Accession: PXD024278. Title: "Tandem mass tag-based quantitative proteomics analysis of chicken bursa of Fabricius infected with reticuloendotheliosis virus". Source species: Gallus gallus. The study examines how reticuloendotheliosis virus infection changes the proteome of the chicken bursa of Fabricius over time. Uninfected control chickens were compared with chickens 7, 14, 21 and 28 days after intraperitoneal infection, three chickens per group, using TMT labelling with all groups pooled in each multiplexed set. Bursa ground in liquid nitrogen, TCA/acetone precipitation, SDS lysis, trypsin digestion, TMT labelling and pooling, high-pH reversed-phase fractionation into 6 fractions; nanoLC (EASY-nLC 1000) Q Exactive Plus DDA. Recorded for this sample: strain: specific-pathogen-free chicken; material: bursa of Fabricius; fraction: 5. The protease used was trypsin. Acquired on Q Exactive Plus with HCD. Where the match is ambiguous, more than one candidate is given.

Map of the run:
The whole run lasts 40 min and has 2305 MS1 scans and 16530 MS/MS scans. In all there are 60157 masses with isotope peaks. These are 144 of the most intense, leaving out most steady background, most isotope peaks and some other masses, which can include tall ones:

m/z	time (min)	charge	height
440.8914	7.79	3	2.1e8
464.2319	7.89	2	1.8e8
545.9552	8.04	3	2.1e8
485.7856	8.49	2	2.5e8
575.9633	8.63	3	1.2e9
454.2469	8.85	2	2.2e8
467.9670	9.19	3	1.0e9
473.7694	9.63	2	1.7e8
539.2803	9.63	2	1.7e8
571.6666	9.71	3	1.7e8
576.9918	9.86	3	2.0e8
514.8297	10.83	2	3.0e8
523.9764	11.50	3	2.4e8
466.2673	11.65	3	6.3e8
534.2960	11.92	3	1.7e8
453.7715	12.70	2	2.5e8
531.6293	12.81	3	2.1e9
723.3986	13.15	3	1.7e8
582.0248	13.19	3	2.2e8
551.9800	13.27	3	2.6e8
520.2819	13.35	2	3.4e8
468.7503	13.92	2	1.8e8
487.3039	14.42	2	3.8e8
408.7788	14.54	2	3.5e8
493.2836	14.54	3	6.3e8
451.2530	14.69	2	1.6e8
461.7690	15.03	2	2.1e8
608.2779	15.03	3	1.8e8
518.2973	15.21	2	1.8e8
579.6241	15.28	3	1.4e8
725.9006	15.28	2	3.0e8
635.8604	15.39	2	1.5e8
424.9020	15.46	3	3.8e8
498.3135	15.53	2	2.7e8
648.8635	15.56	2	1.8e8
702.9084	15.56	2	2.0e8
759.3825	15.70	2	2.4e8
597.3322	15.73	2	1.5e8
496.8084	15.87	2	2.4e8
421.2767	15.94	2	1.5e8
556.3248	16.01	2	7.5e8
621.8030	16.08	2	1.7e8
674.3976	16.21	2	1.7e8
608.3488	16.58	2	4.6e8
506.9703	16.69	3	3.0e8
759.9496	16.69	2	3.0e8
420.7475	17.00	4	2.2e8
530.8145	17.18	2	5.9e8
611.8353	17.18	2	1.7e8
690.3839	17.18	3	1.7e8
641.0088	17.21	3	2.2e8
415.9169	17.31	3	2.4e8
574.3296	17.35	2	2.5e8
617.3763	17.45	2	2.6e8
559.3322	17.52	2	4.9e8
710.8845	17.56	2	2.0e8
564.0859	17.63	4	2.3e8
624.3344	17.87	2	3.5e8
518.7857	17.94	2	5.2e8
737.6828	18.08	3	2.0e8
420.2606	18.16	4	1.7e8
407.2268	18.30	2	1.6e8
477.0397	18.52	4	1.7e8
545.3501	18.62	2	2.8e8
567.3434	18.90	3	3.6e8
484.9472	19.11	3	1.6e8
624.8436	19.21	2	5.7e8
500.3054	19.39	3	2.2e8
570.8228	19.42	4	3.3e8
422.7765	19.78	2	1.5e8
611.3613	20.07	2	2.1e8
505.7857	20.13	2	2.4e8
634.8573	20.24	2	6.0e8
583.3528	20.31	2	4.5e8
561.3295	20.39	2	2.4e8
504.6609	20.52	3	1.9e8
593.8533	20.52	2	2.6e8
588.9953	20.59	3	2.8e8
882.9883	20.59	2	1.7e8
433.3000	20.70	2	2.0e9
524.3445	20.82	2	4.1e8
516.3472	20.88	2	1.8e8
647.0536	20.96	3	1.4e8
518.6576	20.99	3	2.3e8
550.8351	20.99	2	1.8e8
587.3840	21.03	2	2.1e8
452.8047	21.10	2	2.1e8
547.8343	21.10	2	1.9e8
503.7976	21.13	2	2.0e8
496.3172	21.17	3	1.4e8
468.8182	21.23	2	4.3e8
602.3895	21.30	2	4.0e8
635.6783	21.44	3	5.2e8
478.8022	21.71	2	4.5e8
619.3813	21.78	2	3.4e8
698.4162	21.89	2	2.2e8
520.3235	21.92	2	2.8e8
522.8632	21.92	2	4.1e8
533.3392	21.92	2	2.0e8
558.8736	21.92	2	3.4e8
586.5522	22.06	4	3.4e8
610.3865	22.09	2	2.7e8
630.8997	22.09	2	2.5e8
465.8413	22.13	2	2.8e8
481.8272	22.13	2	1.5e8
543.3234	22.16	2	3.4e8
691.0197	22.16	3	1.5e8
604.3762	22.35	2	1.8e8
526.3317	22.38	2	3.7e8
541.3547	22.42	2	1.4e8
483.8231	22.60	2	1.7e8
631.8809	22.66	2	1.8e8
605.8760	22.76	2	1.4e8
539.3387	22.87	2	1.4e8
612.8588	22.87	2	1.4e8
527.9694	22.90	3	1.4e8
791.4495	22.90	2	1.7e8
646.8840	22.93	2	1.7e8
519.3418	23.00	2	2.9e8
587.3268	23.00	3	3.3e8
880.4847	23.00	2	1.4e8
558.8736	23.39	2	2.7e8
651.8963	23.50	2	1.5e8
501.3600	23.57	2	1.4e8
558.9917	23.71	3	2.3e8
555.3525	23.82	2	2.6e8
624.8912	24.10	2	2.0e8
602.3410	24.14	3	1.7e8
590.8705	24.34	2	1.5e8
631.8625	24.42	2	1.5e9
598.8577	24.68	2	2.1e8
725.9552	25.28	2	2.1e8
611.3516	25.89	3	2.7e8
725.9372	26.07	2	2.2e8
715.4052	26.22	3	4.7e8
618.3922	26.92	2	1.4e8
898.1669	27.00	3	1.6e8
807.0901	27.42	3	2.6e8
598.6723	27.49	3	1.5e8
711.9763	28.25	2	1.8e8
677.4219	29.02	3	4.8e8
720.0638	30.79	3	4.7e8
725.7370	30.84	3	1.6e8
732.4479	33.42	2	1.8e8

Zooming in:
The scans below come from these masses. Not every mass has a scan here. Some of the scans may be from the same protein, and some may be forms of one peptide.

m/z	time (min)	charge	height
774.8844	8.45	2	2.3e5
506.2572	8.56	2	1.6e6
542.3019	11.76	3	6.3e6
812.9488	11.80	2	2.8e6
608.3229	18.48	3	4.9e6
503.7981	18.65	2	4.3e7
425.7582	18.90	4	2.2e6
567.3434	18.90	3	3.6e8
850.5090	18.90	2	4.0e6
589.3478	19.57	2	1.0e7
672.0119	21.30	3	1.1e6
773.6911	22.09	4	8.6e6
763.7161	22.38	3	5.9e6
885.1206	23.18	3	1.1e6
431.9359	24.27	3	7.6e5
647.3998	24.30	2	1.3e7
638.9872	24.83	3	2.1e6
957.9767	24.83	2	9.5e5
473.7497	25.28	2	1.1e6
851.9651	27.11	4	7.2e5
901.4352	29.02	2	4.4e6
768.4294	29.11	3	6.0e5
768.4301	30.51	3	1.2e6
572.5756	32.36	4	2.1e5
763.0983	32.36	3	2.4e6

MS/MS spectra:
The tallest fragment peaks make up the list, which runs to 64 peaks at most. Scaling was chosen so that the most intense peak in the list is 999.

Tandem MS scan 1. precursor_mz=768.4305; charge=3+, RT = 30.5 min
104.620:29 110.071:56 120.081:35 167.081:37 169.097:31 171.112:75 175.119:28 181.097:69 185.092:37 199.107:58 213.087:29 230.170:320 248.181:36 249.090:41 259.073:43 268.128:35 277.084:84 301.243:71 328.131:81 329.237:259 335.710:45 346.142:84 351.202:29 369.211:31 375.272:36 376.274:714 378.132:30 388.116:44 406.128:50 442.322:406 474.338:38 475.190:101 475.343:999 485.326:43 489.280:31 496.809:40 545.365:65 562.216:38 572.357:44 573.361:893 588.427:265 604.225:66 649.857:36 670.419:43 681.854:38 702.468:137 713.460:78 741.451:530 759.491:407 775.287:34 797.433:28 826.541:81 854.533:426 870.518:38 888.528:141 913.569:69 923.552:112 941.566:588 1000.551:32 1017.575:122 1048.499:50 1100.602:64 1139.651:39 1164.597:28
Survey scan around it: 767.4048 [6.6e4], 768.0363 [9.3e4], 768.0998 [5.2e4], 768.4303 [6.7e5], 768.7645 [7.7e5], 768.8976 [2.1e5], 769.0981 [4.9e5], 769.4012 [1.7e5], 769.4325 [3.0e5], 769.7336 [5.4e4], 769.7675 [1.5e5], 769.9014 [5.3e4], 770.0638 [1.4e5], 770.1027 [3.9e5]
Peak labels: 376.274 = y1 +K(+229.16) | 475.343 = y2 +V | 588.427 = y3 +I | 702.468 = y4 +N | 759.491 = y5 +G | 888.528 = y6 +E | 1017.575 = y7 +E | 681.854 = y10 2+ +PTM(+15.99) | 329.237 = b1 +(+229.16)-V | 442.322 = b2 +L | 573.361 = b3 +M | 670.419 = b4 +P | 741.451 = b5 +A | 854.533 = b6 +L | 941.566 = b7 +S | 870.518 = y6-H2O | 1000.551 = y7-NH3 | 649.857 = y10-CH4SO 2+ | 923.552 = b7-H2O | 301.243 = a1 | 545.365 = a3 | 713.460 = a5 | 826.541 = a6 | 913.569 = a7 | 167.081 = internal SP-H2O | 169.097 = internal PA | 171.112 = internal PT-CO | 181.097 = internal PT-H2O | 185.092 = internal SP | 199.107 = internal PT | 249.090 = internal TM(+15.99) | 259.073 = internal M(+15.99)E-H2O | 277.084 = internal M(+15.99)E | 328.131 = internal PTM(+15.99)-H2O | 346.142 = internal PTM(+15.99) | 369.211 = internal PALS | 378.132 = internal TM(+15.99)E | 388.116 = internal M(+15.99)EE-H2O | 406.128 = internal M(+15.99)EE | 604.225 = internal PTM(+15.99)EE | 230.170 = intact tag
Rank 1: (+229.16)-VLMPALSPTM(+15.99)EEGNIVK(+229.16)
Estimated probability: 99%
Source protein: Dihydrolipoamide acetyltransferase component of pyruvate dehydrogenase complex (RCJMB04_17g4, Q5F3G9)

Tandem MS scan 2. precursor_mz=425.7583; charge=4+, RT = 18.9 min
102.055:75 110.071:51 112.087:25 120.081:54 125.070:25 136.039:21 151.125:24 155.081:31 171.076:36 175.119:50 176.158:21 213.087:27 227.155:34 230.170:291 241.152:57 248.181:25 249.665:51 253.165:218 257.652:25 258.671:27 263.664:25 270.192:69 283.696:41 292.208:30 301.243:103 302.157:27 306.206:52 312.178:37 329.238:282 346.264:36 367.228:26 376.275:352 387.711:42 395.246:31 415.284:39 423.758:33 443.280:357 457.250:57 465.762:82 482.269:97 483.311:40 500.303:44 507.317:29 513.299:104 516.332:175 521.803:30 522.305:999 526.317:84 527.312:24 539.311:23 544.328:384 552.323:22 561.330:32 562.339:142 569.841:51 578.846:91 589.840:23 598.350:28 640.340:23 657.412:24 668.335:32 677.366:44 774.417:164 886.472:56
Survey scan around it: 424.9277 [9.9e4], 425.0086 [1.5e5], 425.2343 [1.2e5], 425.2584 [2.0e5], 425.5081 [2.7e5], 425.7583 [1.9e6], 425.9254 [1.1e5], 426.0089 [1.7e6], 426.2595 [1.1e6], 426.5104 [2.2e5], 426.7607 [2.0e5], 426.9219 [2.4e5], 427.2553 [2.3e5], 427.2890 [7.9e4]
Peak labels: 376.275 = y1 +K(+229.16) | 253.165 = y2 2+ +E | 562.339 = y3 +G | 677.366 = y4 +D | 774.417 = y5 +P | 387.711 = y5 2+ | 465.762 = y6 2+ +R | 522.305 = y7 2+ +I | 578.846 = y8 2+ +L | 329.238 = b1 +(+229.16)-V | 443.280 = b2 +N | 544.328 = b3 +T | 657.412 = b4 +L | 569.841 = b8 2+ | 598.350 = b9 2+ +G | 457.250 = y6-NH3 2+ | 513.299 = y7-H2O 2+ | 526.317 = b3-H2O | 561.330 = b8-NH3 2+ | 589.840 = b9-NH3 2+ | 301.243 = a1 | 415.284 = a2 | 516.332 = a3 | 213.087 = internal PD | 270.192 = internal IR | 482.269 = internal IRPD | 102.055 = immonium E | 112.087 = immonium R-NH3 | 230.170 = intact tag
Rank 1: (+229.16)-VNTLIRPDGEK(+229.16)
Estimated probability: 99%
Source protein: Large ribosomal subunit protein uL23 (RPL23A, A0A8V1AGP8)

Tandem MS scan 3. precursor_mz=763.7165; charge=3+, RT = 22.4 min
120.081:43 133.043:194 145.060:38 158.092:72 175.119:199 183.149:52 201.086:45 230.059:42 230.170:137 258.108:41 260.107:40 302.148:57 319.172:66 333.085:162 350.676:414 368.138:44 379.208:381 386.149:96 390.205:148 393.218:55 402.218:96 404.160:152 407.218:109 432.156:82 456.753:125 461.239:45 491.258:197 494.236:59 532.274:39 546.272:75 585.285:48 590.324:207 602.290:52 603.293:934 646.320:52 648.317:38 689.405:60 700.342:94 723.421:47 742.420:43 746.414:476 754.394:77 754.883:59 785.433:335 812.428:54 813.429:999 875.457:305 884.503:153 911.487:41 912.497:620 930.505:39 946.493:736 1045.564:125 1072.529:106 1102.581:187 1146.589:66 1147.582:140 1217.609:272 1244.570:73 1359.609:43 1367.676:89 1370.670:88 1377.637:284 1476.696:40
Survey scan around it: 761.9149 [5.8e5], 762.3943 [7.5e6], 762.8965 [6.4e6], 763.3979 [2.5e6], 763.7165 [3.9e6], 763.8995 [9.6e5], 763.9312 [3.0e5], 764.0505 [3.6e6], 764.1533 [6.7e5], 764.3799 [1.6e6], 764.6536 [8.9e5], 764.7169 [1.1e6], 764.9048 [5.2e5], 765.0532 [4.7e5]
Peak labels: 175.119 = y1 +R | 319.172 = y3 +GS | 390.205 = y4 +A | 491.258 = y5 +T | 590.324 = y6 +V | 746.414 = y8 +GV | 875.457 = y9 +E | 946.493 = y10 +A | 1045.564 = y11 +V | 1102.581 = y12 +G | 1217.609 = y13 +N(+0.98) | 1377.637 = y14 +C(+57.02) | 1476.696 = y15 +V | 402.218 = b2 +(+229.16)-GD | 546.272 = b4 +SG | 603.293 = b5 +G | 700.342 = b6 +P | 813.429 = b7 +L | 912.497 = b8 +V | 1072.529 = b9 +C(+57.02) | 1244.570 = b11 +N(+0.98)G | 158.092 = y1-NH3 | 302.148 = y3-NH3 | 585.285 = b5-H2O | 785.433 = a7 | 884.503 = a8 | 145.060 = internal SG | 201.086 = internal AE | 258.108 = internal AEG | 260.107 = internal VC(+57.02) | 333.085 = internal C(+57.02)N(+0.98)G | 432.156 = internal VC(+57.02)N(+0.98)G | 133.043 = immonium C(cam) | 230.170 = intact tag
Rank 1: (+229.16)-GDSGGPLVC(+57.02)N(+0.98)GVAEGVVTAGSR
Estimated probability: 99%
Source protein: Complement factor D (CFD, A0A8V1A987)

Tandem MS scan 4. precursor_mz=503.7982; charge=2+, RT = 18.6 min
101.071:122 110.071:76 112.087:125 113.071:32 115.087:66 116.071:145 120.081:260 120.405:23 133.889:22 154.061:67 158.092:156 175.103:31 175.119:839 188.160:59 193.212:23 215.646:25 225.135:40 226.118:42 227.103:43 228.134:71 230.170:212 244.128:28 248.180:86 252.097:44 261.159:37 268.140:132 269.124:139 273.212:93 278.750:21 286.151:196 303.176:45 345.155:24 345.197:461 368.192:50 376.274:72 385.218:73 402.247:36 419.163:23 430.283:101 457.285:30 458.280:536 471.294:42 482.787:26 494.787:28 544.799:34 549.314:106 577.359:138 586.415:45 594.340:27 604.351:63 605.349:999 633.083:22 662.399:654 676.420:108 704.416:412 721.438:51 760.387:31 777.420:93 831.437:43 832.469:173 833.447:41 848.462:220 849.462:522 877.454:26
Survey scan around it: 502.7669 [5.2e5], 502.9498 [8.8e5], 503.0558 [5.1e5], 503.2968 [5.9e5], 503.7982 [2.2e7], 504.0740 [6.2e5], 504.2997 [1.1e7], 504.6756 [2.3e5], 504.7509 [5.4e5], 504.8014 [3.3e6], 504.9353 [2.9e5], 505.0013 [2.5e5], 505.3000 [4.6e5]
Peak labels: 175.119 = y1 +R | 303.176 = y3 +GA | 402.247 = y4 +V | 549.314 = y5 +F | 662.399 = y6 +I | 345.197 = b1 +(+229.16)-D | 458.280 = b2 +I | 605.349 = b3 +F | 704.416 = b4 +V | 832.469 = b6 +GA | 158.092 = y1-NH3 | 286.151 = y3-NH3 | 385.218 = y4-NH3 | 430.283 = a2 | 577.359 = a3 | 676.420 = a4 | 494.787 = prec-H2O 2+ | 228.134 = internal VGA | 261.159 = internal IF | 112.087 = immonium R-NH3 | 120.081 = immonium F | 230.170 = intact tag
Rank 1: (+229.16)-DIFVGAR
Estimated probability: 98%
Source protein: Twinfilin-1 (TWF1, A0A8V0X7L4)

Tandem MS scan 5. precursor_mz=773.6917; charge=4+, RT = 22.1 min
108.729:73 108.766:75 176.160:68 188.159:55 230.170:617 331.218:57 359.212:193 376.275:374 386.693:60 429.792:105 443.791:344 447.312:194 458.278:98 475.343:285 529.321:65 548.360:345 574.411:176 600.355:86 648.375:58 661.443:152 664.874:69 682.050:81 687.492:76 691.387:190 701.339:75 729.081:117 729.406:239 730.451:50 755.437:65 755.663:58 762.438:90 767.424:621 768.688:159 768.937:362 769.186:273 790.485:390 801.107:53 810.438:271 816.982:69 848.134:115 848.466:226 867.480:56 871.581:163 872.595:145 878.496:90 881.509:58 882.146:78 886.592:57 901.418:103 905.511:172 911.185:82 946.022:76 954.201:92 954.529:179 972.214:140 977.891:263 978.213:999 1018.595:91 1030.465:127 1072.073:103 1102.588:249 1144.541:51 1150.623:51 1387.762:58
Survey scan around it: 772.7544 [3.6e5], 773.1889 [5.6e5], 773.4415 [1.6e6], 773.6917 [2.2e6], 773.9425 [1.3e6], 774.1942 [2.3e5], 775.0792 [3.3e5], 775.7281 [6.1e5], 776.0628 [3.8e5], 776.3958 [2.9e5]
Peak labels: 376.275 = y1 +K(+229.16) | 447.312 = y2 +A | 548.360 = y3 +T | 661.443 = y4 +I | 790.485 = y5 +E | 905.511 = y6 +D | 1018.595 = y7 +L | 816.982 = y10 2+ +QK(+229.16)E | 881.509 = y11 2+ +E | 946.022 = y12 2+ +E | 1102.588 = y15 2+ +PSE | 911.185 = y18 3+ +VAK(+229.16) | 359.212 = b1 +(+229.16)-E | 458.278 = b2 +V | 529.321 = b3 +A | 443.791 = b4 2+ +K(+229.16) | 600.355 = b7 2+ +PSE | 664.874 = b8 2+ +E | 648.375 = b11 3+ +EQK(+229.16) | 691.387 = b12 3+ +E | 729.081 = b13 3+ +L | 1150.623 = b14 2+ +D | 767.424 = b14 3+ | 810.438 = b15 3+ +E | 848.134 = b16 3+ +I | 331.218 = a1 | 768.688 = prec-H2O 4+ | 768.937 = prec-NH3 4+ | 230.170 = intact tag | 769.186 = prec-NH3 4+ isotope | 848.466 = b16 3+ isotope
Rank 1: (+229.16)-EVAK(+229.16)PSEEEQK(+229.16)ELDEITAK(+229.16) picked at isotope +2
Estimated probability: 99%
Source protein: Pre-mRNA-processing factor 17 (RCJMB04_4l13, Q5ZLV3)

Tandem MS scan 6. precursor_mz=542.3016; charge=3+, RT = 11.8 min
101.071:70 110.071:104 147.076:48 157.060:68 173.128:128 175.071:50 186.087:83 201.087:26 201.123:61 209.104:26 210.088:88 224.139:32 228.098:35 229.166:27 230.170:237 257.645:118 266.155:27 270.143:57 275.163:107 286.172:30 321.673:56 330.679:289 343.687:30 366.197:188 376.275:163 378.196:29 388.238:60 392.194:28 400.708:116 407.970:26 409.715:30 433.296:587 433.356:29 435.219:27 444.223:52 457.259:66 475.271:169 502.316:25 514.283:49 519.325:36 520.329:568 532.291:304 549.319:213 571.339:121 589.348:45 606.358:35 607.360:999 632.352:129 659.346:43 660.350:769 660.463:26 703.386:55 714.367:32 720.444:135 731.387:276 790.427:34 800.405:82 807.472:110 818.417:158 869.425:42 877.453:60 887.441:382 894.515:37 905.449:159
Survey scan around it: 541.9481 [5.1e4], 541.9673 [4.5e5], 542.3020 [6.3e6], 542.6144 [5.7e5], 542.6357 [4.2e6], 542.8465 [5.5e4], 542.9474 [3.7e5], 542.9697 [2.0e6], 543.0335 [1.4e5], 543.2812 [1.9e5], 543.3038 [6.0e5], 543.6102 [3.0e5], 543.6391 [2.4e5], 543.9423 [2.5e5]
Peak labels: 376.275 = y1 +K(+229.16) | 433.296 = y2 +G | 520.329 = y3 +S | 607.360 = y4 +S | 720.444 = y5 +L | 807.472 = y6 +S | 894.515 = y7 +S | 388.238 = b2 +(+229.16)-GT | 475.271 = b3 +S | 532.291 = b4 +G | 660.350 = b5 +Q | 731.387 = b6 +A | 818.417 = b7 +S | 905.449 = b8 +S | 502.316 = y3-H2O | 589.348 = y4-H2O | 457.259 = b3-H2O | 514.283 = b4-H2O | 714.367 = b6-NH3 | 800.405 = b7-H2O | 887.441 = b8-H2O | 632.352 = a5 | 790.427 = a7 | 877.453 = a8 | 147.076 = internal SS-CO | 157.060 = internal SS-H2O | 173.128 = internal SL-CO | 175.071 = internal SS | 186.087 = internal GQ | 201.123 = internal SL | 101.071 = immonium Q | 230.170 = intact tag
Rank 1: (+229.16)-GTSGQASSLSSGK(+229.16)
Estimated probability: 99%
Source protein: Collagen alpha-1(XVIII) chain (COL18A1, A0A8V0YMR4)

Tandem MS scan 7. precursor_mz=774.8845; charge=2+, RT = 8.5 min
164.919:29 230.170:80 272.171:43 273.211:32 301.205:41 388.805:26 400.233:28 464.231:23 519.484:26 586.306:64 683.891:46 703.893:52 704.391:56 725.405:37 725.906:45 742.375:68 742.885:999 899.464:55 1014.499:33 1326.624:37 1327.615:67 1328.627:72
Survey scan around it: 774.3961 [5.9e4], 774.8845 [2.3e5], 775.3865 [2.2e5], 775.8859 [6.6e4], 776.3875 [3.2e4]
Peak labels: 272.171 = y2 +PR | 400.233 = y3 +Q | 899.464 = y8 | 1014.499 = y9 +D | 301.205 = b1 +(+229.16)-A | 586.306 = b4-CH4SO | 273.211 = a1 | 742.885 = prec-CH4SO 2+ | 230.170 = intact tag
Rank 1: (+229.16)-AM(+15.99)SDQNSVAQPR
Estimated probability: 90%
Source protein: Receptor-type tyrosine-protein phosphatase eta (PTPRJ, Q9W6V5)

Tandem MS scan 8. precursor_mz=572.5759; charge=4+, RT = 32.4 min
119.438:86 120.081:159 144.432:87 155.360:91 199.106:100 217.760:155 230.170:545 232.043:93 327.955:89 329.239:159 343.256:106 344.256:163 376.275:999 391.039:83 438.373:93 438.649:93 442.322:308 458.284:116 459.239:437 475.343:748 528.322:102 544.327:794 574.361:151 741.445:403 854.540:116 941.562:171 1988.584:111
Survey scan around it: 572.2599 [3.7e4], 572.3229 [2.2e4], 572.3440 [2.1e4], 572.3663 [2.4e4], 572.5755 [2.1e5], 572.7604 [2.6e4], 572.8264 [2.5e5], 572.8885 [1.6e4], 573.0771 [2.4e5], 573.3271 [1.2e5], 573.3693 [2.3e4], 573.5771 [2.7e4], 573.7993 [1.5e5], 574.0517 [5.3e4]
Against scan 1, this peptide measures about 16.00 Da lighter. Shared peaks include scan 1's b1, b2, b5, b6, b7, y1 and y2.
Peak labels: 376.275 = y1 +K(+229.16) | 475.343 = y2 +V | 329.239 = b1 +(+229.16)-V | 442.322 = b2 +L | 741.445 = b5 +MPA | 854.540 = b6 +L | 941.562 = b7 +S | 199.106 = internal PT | 230.170 = intact tag
Rank 1: (+229.16)-VLMPALSPTMEEGNIVK(+229.16)
Estimated probability: 90%
Source protein: Dihydrolipoamide acetyltransferase component of pyruvate dehydrogenase complex (RCJMB04_17g4, Q5F3G9)

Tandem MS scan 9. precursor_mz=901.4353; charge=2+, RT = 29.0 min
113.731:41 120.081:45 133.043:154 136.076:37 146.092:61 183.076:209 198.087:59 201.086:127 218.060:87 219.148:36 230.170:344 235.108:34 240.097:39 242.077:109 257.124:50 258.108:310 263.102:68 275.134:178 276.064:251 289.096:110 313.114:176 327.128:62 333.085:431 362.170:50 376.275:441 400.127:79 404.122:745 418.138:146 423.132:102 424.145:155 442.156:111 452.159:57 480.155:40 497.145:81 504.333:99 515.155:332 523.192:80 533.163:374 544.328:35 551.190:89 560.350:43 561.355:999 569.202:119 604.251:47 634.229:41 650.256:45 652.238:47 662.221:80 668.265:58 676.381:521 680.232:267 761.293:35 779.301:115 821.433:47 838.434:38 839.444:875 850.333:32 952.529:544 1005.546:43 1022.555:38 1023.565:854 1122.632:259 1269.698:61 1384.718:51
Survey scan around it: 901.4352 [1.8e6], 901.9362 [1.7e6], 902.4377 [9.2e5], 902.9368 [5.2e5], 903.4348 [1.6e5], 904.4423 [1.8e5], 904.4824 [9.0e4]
Peak labels: none
Rank 1: none found

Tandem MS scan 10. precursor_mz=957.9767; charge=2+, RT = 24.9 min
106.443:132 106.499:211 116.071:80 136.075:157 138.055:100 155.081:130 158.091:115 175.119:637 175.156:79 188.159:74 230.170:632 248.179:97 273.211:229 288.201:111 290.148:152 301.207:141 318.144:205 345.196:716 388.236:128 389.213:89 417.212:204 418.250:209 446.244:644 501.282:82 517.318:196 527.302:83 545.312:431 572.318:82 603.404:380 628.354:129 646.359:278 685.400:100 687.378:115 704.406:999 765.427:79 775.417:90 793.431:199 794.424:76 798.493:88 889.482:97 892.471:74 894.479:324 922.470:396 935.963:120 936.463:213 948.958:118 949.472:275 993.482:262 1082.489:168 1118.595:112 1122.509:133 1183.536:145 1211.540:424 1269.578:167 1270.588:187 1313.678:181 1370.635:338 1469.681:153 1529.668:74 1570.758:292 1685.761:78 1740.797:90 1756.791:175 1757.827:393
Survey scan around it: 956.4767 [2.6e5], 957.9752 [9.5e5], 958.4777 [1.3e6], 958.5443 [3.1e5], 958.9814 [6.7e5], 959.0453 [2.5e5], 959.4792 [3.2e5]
Peak labels: 175.119 = y1 +R | 288.201 = y2 +I | 704.406 = y6 | 993.482 = y8 +C(+57.02)E | 1122.509 = y9 +E | 1269.578 = y10 +F | 1370.635 = y11 +T | 1570.758 = y13 +TV | 345.196 = b1 +(+229.16)-D | 446.244 = b2 +T | 545.312 = b3 +V | 646.359 = b4 +T | 793.431 = b5 +F | 922.470 = b6 +E | 1082.489 = b7 +C(+57.02) | 1211.540 = b8 +E | 158.091 = y1-NH3 | 687.378 = y6-NH3 | 527.302 = b3-H2O | 628.354 = b4-H2O | 775.417 = b5-H2O | 418.250 = a2 | 517.318 = a3 | 765.427 = a5 | 894.479 = a6 | 948.958 = prec-H2O 2+ | 949.472 = prec-NH3 2+ | 155.081 = internal PG | 318.144 = internal PGY | 417.212 = internal PGYV | 136.075 = immonium Y | 230.170 = intact tag | 1270.588 = y10 isotope
Rank 1: (+229.16)-DTVTFEC(+57.02)EPGYVIR
Estimated probability: 99%
Source protein: Complement C3b/C4b receptor 1 (Knops blood group) (CR1, A0A8V1A7L6)

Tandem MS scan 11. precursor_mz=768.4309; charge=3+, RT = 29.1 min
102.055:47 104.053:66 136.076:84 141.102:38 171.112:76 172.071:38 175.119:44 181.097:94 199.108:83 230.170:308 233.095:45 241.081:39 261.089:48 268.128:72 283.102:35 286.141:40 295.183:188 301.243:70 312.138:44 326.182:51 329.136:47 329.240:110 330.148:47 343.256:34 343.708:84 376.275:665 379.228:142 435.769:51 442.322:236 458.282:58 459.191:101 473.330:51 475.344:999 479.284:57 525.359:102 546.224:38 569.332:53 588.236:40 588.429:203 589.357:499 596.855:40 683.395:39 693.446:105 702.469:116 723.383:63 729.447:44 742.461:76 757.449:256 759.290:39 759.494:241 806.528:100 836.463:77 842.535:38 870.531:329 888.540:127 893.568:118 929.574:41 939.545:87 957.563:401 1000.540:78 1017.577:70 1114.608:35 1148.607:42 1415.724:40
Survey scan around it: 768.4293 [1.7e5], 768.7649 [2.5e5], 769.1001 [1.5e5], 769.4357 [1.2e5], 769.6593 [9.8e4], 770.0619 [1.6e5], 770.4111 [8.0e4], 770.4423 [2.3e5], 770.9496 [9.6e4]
The same precursor as scan 1. A modification may sit on another residue here, which would move the fragments between the two sites. Recurring here: scan 1's b2, y1, y2, y3, y4, y5, y6 and y7.
Peak labels: 376.275 = y1 +K(+229.16) | 475.344 = y2 +V | 588.429 = y3 +I | 702.469 = y4 +N | 759.494 = y5 +G | 888.540 = y6 +E | 1017.577 = y7 +E | 1148.607 = y8 +M | 329.240 = b1 +(+229.16)-V | 442.322 = b2 +L | 589.357 = b3 +M(+15.99) | 757.449 = b5 +PA | 870.531 = b6 +L | 957.563 = b7 +S | 742.461 = y5-NH3 | 435.769 = y6-H2O 2+ | 1000.540 = y7-NH3 | 525.359 = b3-CH4SO | 693.446 = b5-CH4SO | 806.528 = b6-CH4SO | 893.568 = b7-CH4SO | 939.545 = b7-H2O | 301.243 = a1 | 729.447 = a5 | 842.535 = a6 | 929.574 = a7 | 171.112 = internal PT-CO | 172.071 = internal GN | 181.097 = internal PT-H2O | 199.108 = internal PT | 233.095 = internal TM | 261.089 = internal ME | 268.128 = internal SPT-H2O | 286.141 = internal SPT | 312.138 = internal PTM-H2O | 330.148 = internal PTM | 459.191 = internal PTME | 588.236 = internal PTMEE | 102.055 = immonium E | 104.053 = immonium M | 230.170 = intact tag
Rank 1: (+229.16)-VLM(+15.99)PALSPTMEEGNIVK(+229.16)
Estimated probability: 99%
Source protein: Dihydrolipoamide acetyltransferase component of pyruvate dehydrogenase complex (RCJMB04_17g4, Q5F3G9)

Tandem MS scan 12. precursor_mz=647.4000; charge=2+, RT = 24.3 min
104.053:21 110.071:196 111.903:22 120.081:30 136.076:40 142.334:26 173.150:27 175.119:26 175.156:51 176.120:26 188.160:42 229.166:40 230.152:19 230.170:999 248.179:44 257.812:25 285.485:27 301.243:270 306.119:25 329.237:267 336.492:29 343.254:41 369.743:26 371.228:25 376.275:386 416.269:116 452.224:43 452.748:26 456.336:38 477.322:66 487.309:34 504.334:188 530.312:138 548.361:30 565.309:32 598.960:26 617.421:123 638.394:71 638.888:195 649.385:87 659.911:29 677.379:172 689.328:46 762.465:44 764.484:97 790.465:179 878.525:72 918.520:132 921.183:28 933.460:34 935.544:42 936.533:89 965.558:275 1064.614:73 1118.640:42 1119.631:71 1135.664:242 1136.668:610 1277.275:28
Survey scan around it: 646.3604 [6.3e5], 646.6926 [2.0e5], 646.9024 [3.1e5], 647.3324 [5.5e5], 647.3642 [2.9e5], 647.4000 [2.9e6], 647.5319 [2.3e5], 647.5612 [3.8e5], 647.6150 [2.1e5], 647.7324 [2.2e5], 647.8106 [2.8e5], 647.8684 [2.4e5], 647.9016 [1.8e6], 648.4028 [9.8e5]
Peak labels: 376.275 = y1 +K(+229.16) | 504.334 = y2 +Q | 617.421 = y3 +L | 764.484 = y4 +F | 878.525 = y5 +N | 965.558 = y6 +S | 329.237 = b1 +(+229.16)-V | 416.269 = b2 +S | 530.312 = b3 +N | 677.379 = b4 +F | 790.465 = b5 +L | 918.520 = b6 +Q | 487.309 = y2-NH3 | 301.243 = a1 | 649.385 = a4 | 762.465 = a5 | 638.394 = prec-H2O 2+ | 638.888 = prec-NH3 2+ | 120.081 = immonium F | 230.170 = intact tag
Rank 1: (+229.16)-VSNFLQK(+229.16)
Estimated probability: 99%
Source protein: Laminin subunit alpha-5 (LAMA5, A0A8V0ZTP1)

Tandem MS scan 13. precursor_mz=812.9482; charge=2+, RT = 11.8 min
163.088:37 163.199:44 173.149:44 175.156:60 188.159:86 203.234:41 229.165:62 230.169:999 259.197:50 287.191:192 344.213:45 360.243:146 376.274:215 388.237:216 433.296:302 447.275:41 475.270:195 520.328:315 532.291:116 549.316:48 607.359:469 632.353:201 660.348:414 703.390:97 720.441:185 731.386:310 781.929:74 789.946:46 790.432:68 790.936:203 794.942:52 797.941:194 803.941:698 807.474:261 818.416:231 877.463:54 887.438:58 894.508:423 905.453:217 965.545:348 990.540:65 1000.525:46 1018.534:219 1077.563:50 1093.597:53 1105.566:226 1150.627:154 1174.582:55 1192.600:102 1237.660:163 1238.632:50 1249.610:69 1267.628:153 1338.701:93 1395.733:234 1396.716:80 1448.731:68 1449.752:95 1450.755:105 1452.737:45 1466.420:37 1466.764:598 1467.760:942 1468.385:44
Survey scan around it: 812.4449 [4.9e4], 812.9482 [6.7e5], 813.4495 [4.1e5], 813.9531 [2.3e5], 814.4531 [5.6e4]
The same neutral mass as scan 6, at another charge and at about the same time. Recurring here: that scan's b8, y1, y2, y3, y4, y5, y6 and y7.
Peak labels: 376.274 = y1 +K(+229.16) | 433.296 = y2 +G | 520.328 = y3 +S | 607.359 = y4 +S | 720.441 = y5 +L | 807.474 = y6 +S | 894.508 = y7 +S | 965.545 = y8 +A | 1093.597 = y9 +Q | 1150.627 = y10 +G | 1237.660 = y11 +S | 1338.701 = y12 +T | 287.191 = b1 +(+229.16)-G | 388.237 = b2 +T | 475.270 = b3 +S | 532.291 = b4 +G | 660.348 = b5 +Q | 731.386 = b6 +A | 818.416 = b7 +S | 905.453 = b8 +S | 1018.534 = b9 +L | 1105.566 = b10 +S | 1192.600 = b11 +S | 1249.610 = b12 +G | 887.438 = b8-H2O | 1000.525 = b9-H2O | 1174.582 = b11-H2O | 259.197 = a1 | 360.243 = a2 | 447.275 = a3 | 632.353 = a5 | 703.390 = a6 | 990.540 = a9 | 1077.563 = a10 | 803.941 = prec-H2O 2+ | 230.169 = intact tag
Rank 1: (+229.16)-GTSGQASSLSSGK(+229.16)
Estimated probability: 99%
Source protein: Collagen alpha-1(XVIII) chain (COL18A1, A0A8V0YMR4)

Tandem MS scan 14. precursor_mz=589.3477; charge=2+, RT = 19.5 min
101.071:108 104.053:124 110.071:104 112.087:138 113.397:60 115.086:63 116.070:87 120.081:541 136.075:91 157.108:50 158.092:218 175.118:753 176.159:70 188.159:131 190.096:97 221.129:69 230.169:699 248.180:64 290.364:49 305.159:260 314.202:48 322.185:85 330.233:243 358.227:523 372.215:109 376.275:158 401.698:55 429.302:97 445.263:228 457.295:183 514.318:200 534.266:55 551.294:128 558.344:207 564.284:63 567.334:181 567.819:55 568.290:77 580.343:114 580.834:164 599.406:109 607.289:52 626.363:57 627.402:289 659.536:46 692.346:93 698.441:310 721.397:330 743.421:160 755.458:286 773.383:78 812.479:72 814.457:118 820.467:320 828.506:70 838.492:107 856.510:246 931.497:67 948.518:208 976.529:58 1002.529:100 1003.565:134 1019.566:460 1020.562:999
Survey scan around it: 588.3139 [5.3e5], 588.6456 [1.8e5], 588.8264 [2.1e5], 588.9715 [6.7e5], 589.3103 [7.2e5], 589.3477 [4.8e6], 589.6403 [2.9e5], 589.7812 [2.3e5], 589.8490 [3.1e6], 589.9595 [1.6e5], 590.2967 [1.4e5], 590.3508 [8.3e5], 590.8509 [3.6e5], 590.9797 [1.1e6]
Peak labels: 175.118 = y1 +R | 322.185 = y2 +F | 551.294 = y5 +AGT | 721.397 = y7 +GL | 820.467 = y8 +V | 358.227 = b1 +(+229.16)-Q | 457.295 = b2 +V | 514.318 = b3 +G | 627.402 = b4 +L | 698.441 = b5 +A | 755.458 = b6 +G | 856.510 = b7 +T | 1003.565 = b8 +F | 157.108 = y1-H2O | 158.092 = y1-NH3 | 305.159 = y2-NH3 | 534.266 = y5-NH3 | 838.492 = b7-H2O | 330.233 = a1 | 429.302 = a2 | 599.406 = a4 | 580.343 = prec-H2O 2+ | 580.834 = prec-NH3 2+ | 101.071 = immonium Q | 112.087 = immonium R-NH3 | 120.081 = immonium F | 230.169 = intact tag
Rank 1: (+229.16)-QVGLAGTFR
Estimated probability: 99%
Source protein: Collagen alpha-1(XVIII) chain (COL18A1, A0A8V0YMR4)

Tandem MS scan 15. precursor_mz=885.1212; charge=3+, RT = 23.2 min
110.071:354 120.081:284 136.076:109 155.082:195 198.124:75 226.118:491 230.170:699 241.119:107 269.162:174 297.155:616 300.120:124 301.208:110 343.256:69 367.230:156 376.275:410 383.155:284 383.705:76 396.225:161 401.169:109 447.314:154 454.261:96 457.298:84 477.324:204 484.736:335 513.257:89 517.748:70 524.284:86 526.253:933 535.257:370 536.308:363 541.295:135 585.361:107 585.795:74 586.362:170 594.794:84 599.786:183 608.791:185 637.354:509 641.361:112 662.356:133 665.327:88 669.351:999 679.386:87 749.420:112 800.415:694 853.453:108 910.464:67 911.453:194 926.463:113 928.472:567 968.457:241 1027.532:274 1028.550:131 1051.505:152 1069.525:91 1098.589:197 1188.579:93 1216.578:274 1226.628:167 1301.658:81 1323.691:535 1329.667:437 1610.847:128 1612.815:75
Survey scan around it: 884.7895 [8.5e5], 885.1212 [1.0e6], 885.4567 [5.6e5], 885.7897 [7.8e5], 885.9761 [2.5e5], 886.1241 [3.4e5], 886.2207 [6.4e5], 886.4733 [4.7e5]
Peak labels: 376.275 = y1 +K(+229.16) | 536.308 = y2 +C(+57.02) | 637.354 = y3 +T | 800.415 = y4 +Y | 928.472 = y5 +Q | 1027.532 = y6 +V | 1098.589 = y7 +A | 1226.628 = y9 +GA | 1323.691 = y10 +P | 662.356 = y10 2+ | 367.230 = b1 +(+229.16)-H | 454.261 = b2 +S | 541.295 = b3 +S | 669.351 = b4 +Q | 383.705 = b5 2+ +P | 853.453 = b6 +S | 968.457 = b7 +D | 484.736 = b7 2+ | 1069.525 = b8 +T | 535.257 = b8 2+ | 1216.578 = b9 +F | 608.791 = b9 2+ | 1329.667 = b10 +L | 665.327 = b10 2+ | 910.464 = y5-H2O | 911.453 = y5-NH3 | 1051.505 = b8-H2O | 526.253 = b8-H2O 2+ | 599.786 = b9-H2O 2+ | 641.361 = a4 | 1188.579 = a9 | 155.082 = internal PG | 198.124 = internal QP-CO | 226.118 = internal QP | 297.155 = internal PGAA | 300.120 = internal PSD | 396.225 = internal PGAAV | 401.169 = internal PSDT | 524.284 = internal PGAAVQ | 110.071 = immonium H | 120.081 = immonium F | 136.076 = immonium Y | 230.170 = intact tag
Rank 1: (+229.16)-HSSQPSDTFLPGAAVQYTC(+57.02)K(+229.16) picked at isotope +1
Estimated probability: 99%
Source protein: Complement C3b/C4b receptor 1 (Knops blood group) (CR1, A0A8V1A7L6)

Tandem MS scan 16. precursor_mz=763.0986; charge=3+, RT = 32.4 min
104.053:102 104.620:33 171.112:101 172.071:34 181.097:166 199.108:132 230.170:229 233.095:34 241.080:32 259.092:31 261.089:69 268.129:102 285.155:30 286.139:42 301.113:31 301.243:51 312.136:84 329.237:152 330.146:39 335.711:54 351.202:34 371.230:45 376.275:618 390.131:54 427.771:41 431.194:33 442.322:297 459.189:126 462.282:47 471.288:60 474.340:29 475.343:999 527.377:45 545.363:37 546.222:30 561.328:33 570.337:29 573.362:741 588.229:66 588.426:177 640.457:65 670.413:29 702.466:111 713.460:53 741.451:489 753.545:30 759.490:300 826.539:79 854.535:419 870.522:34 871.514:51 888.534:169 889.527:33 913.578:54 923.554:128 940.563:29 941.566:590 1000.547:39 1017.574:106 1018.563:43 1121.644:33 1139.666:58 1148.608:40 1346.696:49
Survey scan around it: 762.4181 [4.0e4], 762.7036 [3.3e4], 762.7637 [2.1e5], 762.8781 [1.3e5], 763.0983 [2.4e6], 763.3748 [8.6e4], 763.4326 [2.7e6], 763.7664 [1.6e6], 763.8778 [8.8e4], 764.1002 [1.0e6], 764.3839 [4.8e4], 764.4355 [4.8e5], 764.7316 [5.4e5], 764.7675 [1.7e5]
Same neutral mass as scan 8, at another charge and at about the same time. Recurring here: scan 8's b1, b2, b5, b6, b7, y1 and y2.
Peak labels: 376.275 = y1 +K(+229.16) | 475.343 = y2 +V | 588.426 = y3 +I | 702.466 = y4 +N | 759.490 = y5 +G | 888.534 = y6 +E | 1017.574 = y7 +E | 1148.608 = y8 +M | 329.237 = b1 +(+229.16)-V | 442.322 = b2 +L | 573.362 = b3 +M | 670.413 = b4 +P | 741.451 = b5 +A | 854.535 = b6 +L | 941.566 = b7 +S | 1139.666 = b9 +PT | 870.522 = y6-H2O | 871.514 = y6-NH3 | 1000.547 = y7-NH3 | 923.554 = b7-H2O | 301.243 = a1 | 545.363 = a3 | 713.460 = a5 | 826.539 = a6 | 913.578 = a7 | 171.112 = internal PT-CO | 172.071 = internal GN | 181.097 = internal PT-H2O | 199.108 = internal PT | 233.095 = internal TM | 241.080 = internal EE-H2O | 259.092 = internal EE | 261.089 = internal ME | 268.129 = internal SPT-H2O | 285.155 = internal GNI | 286.139 = internal SPT | 301.113 = internal EGN | 312.136 = internal PTM-H2O | 330.146 = internal PTM | 390.131 = internal MEE | 459.189 = internal PTME | 588.229 = internal PTMEE | 104.053 = immonium M | 230.170 = intact tag
Rank 1: (+229.16)-VLMPALSPTMEEGNIVK(+229.16)
Estimated probability: 99%
Source protein: Dihydrolipoamide acetyltransferase component of pyruvate dehydrogenase complex (RCJMB04_17g4, Q5F3G9)

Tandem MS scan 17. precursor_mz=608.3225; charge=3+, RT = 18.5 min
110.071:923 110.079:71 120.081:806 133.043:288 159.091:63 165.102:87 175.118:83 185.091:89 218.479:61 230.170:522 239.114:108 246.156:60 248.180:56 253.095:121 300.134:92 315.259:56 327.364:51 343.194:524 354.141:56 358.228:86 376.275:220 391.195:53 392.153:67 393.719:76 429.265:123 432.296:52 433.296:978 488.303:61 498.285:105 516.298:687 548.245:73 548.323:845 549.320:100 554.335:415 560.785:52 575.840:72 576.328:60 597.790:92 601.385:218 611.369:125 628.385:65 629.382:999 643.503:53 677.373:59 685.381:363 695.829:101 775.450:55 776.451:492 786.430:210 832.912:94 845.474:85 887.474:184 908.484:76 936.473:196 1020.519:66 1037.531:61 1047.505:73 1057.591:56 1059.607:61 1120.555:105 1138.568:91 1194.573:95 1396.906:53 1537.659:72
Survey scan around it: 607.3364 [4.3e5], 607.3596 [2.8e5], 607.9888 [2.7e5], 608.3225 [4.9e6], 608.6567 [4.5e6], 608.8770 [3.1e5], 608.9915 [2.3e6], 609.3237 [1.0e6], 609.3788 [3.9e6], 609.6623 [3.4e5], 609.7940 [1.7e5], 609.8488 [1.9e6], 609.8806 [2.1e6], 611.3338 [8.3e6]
Peak labels: 376.275 = y1 +K(+229.16) | 433.296 = y2 +G | 548.323 = y3 +D | 685.381 = y4 +H | 343.194 = y4 2+ | 786.430 = y5 +T | 393.719 = y5 2+ | 887.474 = y6 +T | 1047.505 = y7 +C(+57.02) | 1194.573 = y8 +F | 597.790 = y8 2+ | 358.228 = b2 +(+229.16)-GA | 429.265 = b3 +A | 516.298 = b4 +S | 629.382 = b5 +I | 776.451 = b6 +F | 936.473 = b7 +C(+57.02) | 1037.531 = b8 +T | 1138.568 = b9 +T | 695.829 = b11 2+ +HD | 498.285 = b4-H2O | 611.369 = b5-H2O | 1120.555 = b9-H2O | 488.303 = a4 | 601.385 = a5 | 908.484 = a7 | 239.114 = internal TH | 253.095 = internal HD | 354.141 = internal THD | 110.071 = immonium H | 120.081 = immonium F | 133.043 = immonium C(cam) | 230.170 = intact tag
Rank 1: (+229.16)-GAASIFC(+57.02)TTHDGK(+229.16)
Estimated probability: 99%
Source protein: Complement C3b/C4b receptor 1 (Knops blood group) (CR1, A0A8V1A7L6)

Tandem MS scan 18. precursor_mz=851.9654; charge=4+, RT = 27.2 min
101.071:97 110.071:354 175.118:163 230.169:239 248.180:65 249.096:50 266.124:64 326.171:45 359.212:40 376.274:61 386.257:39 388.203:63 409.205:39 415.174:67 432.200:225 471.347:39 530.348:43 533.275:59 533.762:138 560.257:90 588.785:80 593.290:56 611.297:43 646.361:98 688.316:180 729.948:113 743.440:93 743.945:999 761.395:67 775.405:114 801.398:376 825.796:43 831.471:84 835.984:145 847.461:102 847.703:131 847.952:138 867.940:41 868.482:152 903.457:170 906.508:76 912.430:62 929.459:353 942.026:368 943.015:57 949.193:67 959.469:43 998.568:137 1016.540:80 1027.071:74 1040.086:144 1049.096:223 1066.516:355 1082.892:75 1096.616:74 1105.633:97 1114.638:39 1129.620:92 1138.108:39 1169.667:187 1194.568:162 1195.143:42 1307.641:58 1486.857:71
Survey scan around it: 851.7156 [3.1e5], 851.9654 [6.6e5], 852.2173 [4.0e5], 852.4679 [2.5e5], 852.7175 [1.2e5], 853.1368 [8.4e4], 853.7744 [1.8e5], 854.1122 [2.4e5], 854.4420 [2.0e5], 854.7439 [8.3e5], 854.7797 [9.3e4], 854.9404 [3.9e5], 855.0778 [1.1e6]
Peak labels: 175.118 = y1 +R | 432.200 = y3 +PC(+57.02) | 560.257 = y4 +Q | 688.316 = y5 +Q | 801.398 = y6 +L | 929.459 = y7 +Q | 1066.516 = y8 +H | 533.762 = y8 2+ | 1194.568 = y9 +Q | 761.395 = y12 2+ +LTI | 959.469 = y16 2+ | 1138.108 = y17 2+ +K(+229.16) | 359.212 = b1 +(+229.16)-E | 533.275 = b3 +SS | 646.361 = b4 +L | 775.405 = b5 +E | 903.457 = b6 +Q | 1016.540 = b7 +I | 1129.620 = b8 +L | 743.945 = b9 2+ +K(+229.16) | 835.984 = b11 2+ +PS | 942.026 = b13 2+ +PD | 998.568 = b14 2+ +L | 1049.096 = b15 2+ +T | 1105.633 = b16 2+ +I | 1169.667 = b17 2+ +Q | 825.796 = b18 3+ +H | 868.482 = b19 3+ +Q | 415.174 = y3-NH3 | 912.430 = y7-NH3 | 1040.086 = b15-H2O 2+ | 1096.616 = b16-H2O 2+ | 847.461 = prec-NH3 4+ | 266.124 = internal QH | 326.171 = internal PDL | 471.347 = internal LK(+229.16) | 611.297 = internal PSPDLT | 101.071 = immonium Q | 110.071 = immonium H | 230.169 = intact tag
Rank 1: (+229.16)-ESSLEQILK(+229.16)PSPDLTIQHQLQQPC(+57.02)R picked at isotope +1
Estimated probability: 99%
Source protein: NLR family member X1 (NLRX1, A0A8V0ZYD5)

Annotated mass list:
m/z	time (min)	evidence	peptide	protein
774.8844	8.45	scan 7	(+229.16)-AM(+15.99)SDQNSVAQPR	PTPRJ
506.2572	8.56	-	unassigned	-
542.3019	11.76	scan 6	(+229.16)-GTSGQASSLSSGK(+229.16)	COL18A1
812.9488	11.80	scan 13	(+229.16)-GTSGQASSLSSGK(+229.16)	COL18A1
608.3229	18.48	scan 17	(+229.16)-GAASIFC(+57.02)TTHDGK(+229.16)	CR1
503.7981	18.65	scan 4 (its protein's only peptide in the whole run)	(+229.16)-DIFVGAR	TWF1 (rests on one peptide)
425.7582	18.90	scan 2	(+229.16)-VNTLIRPDGEK(+229.16)	RPL23A
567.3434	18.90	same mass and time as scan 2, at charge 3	(+229.16)-VNTLIRPDGEK(+229.16)	RPL23A
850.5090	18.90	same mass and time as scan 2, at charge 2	(+229.16)-VNTLIRPDGEK(+229.16)	RPL23A
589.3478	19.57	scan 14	(+229.16)-QVGLAGTFR	COL18A1
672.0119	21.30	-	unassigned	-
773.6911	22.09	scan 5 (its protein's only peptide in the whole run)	(+229.16)-EVAK(+229.16)PSEEEQK(+229.16)ELDEITAK(+229.16) picked at isotope +2	Pre-mRNA-processing factor 17 (Q5ZLV3) (rests on one peptide)
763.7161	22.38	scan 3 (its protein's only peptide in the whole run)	(+229.16)-GDSGGPLVC(+57.02)N(+0.98)GVAEGVVTAGSR	CFD (rests on one peptide)
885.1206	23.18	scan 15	(+229.16)-HSSQPSDTFLPGAAVQYTC(+57.02)K(+229.16) picked at isotope +1	CR1
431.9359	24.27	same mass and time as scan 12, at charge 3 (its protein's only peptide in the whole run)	(+229.16)-VSNFLQK(+229.16)	LAMA5 (rests on one peptide)
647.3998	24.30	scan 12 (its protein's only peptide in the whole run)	(+229.16)-VSNFLQK(+229.16)	LAMA5 (rests on one peptide)
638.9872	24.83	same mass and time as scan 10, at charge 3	(+229.16)-DTVTFEC(+57.02)EPGYVIR	CR1
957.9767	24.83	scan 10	(+229.16)-DTVTFEC(+57.02)EPGYVIR	CR1
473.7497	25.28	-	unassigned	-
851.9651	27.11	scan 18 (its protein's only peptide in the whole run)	(+229.16)-ESSLEQILK(+229.16)PSPDLTIQHQLQQPC(+57.02)R picked at isotope +1	NLRX1 (rests on one peptide)
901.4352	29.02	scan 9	unassigned	-
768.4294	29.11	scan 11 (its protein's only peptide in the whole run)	(+229.16)-VLM(+15.99)PALSPTMEEGNIVK(+229.16)	Dihydrolipoamide acetyltransferase component of pyruvate dehydrogenase complex (Q5F3G9) (rests on one peptide)
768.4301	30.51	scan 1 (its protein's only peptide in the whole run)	(+229.16)-VLMPALSPTM(+15.99)EEGNIVK(+229.16)	Dihydrolipoamide acetyltransferase component of pyruvate dehydrogenase complex (Q5F3G9) (rests on one peptide)
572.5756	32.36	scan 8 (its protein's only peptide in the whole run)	(+229.16)-VLMPALSPTMEEGNIVK(+229.16)	Dihydrolipoamide acetyltransferase component of pyruvate dehydrogenase complex (Q5F3G9) (rests on one peptide)
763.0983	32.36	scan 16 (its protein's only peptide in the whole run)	(+229.16)-VLMPALSPTMEEGNIVK(+229.16)	Dihydrolipoamide acetyltransferase component of pyruvate dehydrogenase complex (Q5F3G9) (rests on one peptide)

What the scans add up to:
- Scans 6, 13 and 14: 2 peptides of Collagen alpha-1(XVIII) chain (COL18A1, A0A8V0YMR4). These scans cover residues 1608-1616 and 1713-1725 of its 1753 residues.
- Scans 10, 15 and 17: 3 peptides of Complement C3b/C4b receptor 1 (Knops blood group) (CR1, A0A8V1A7L6). These scans cover residues 810-822, 860-873 and 1101-1120 of its 2180 residues.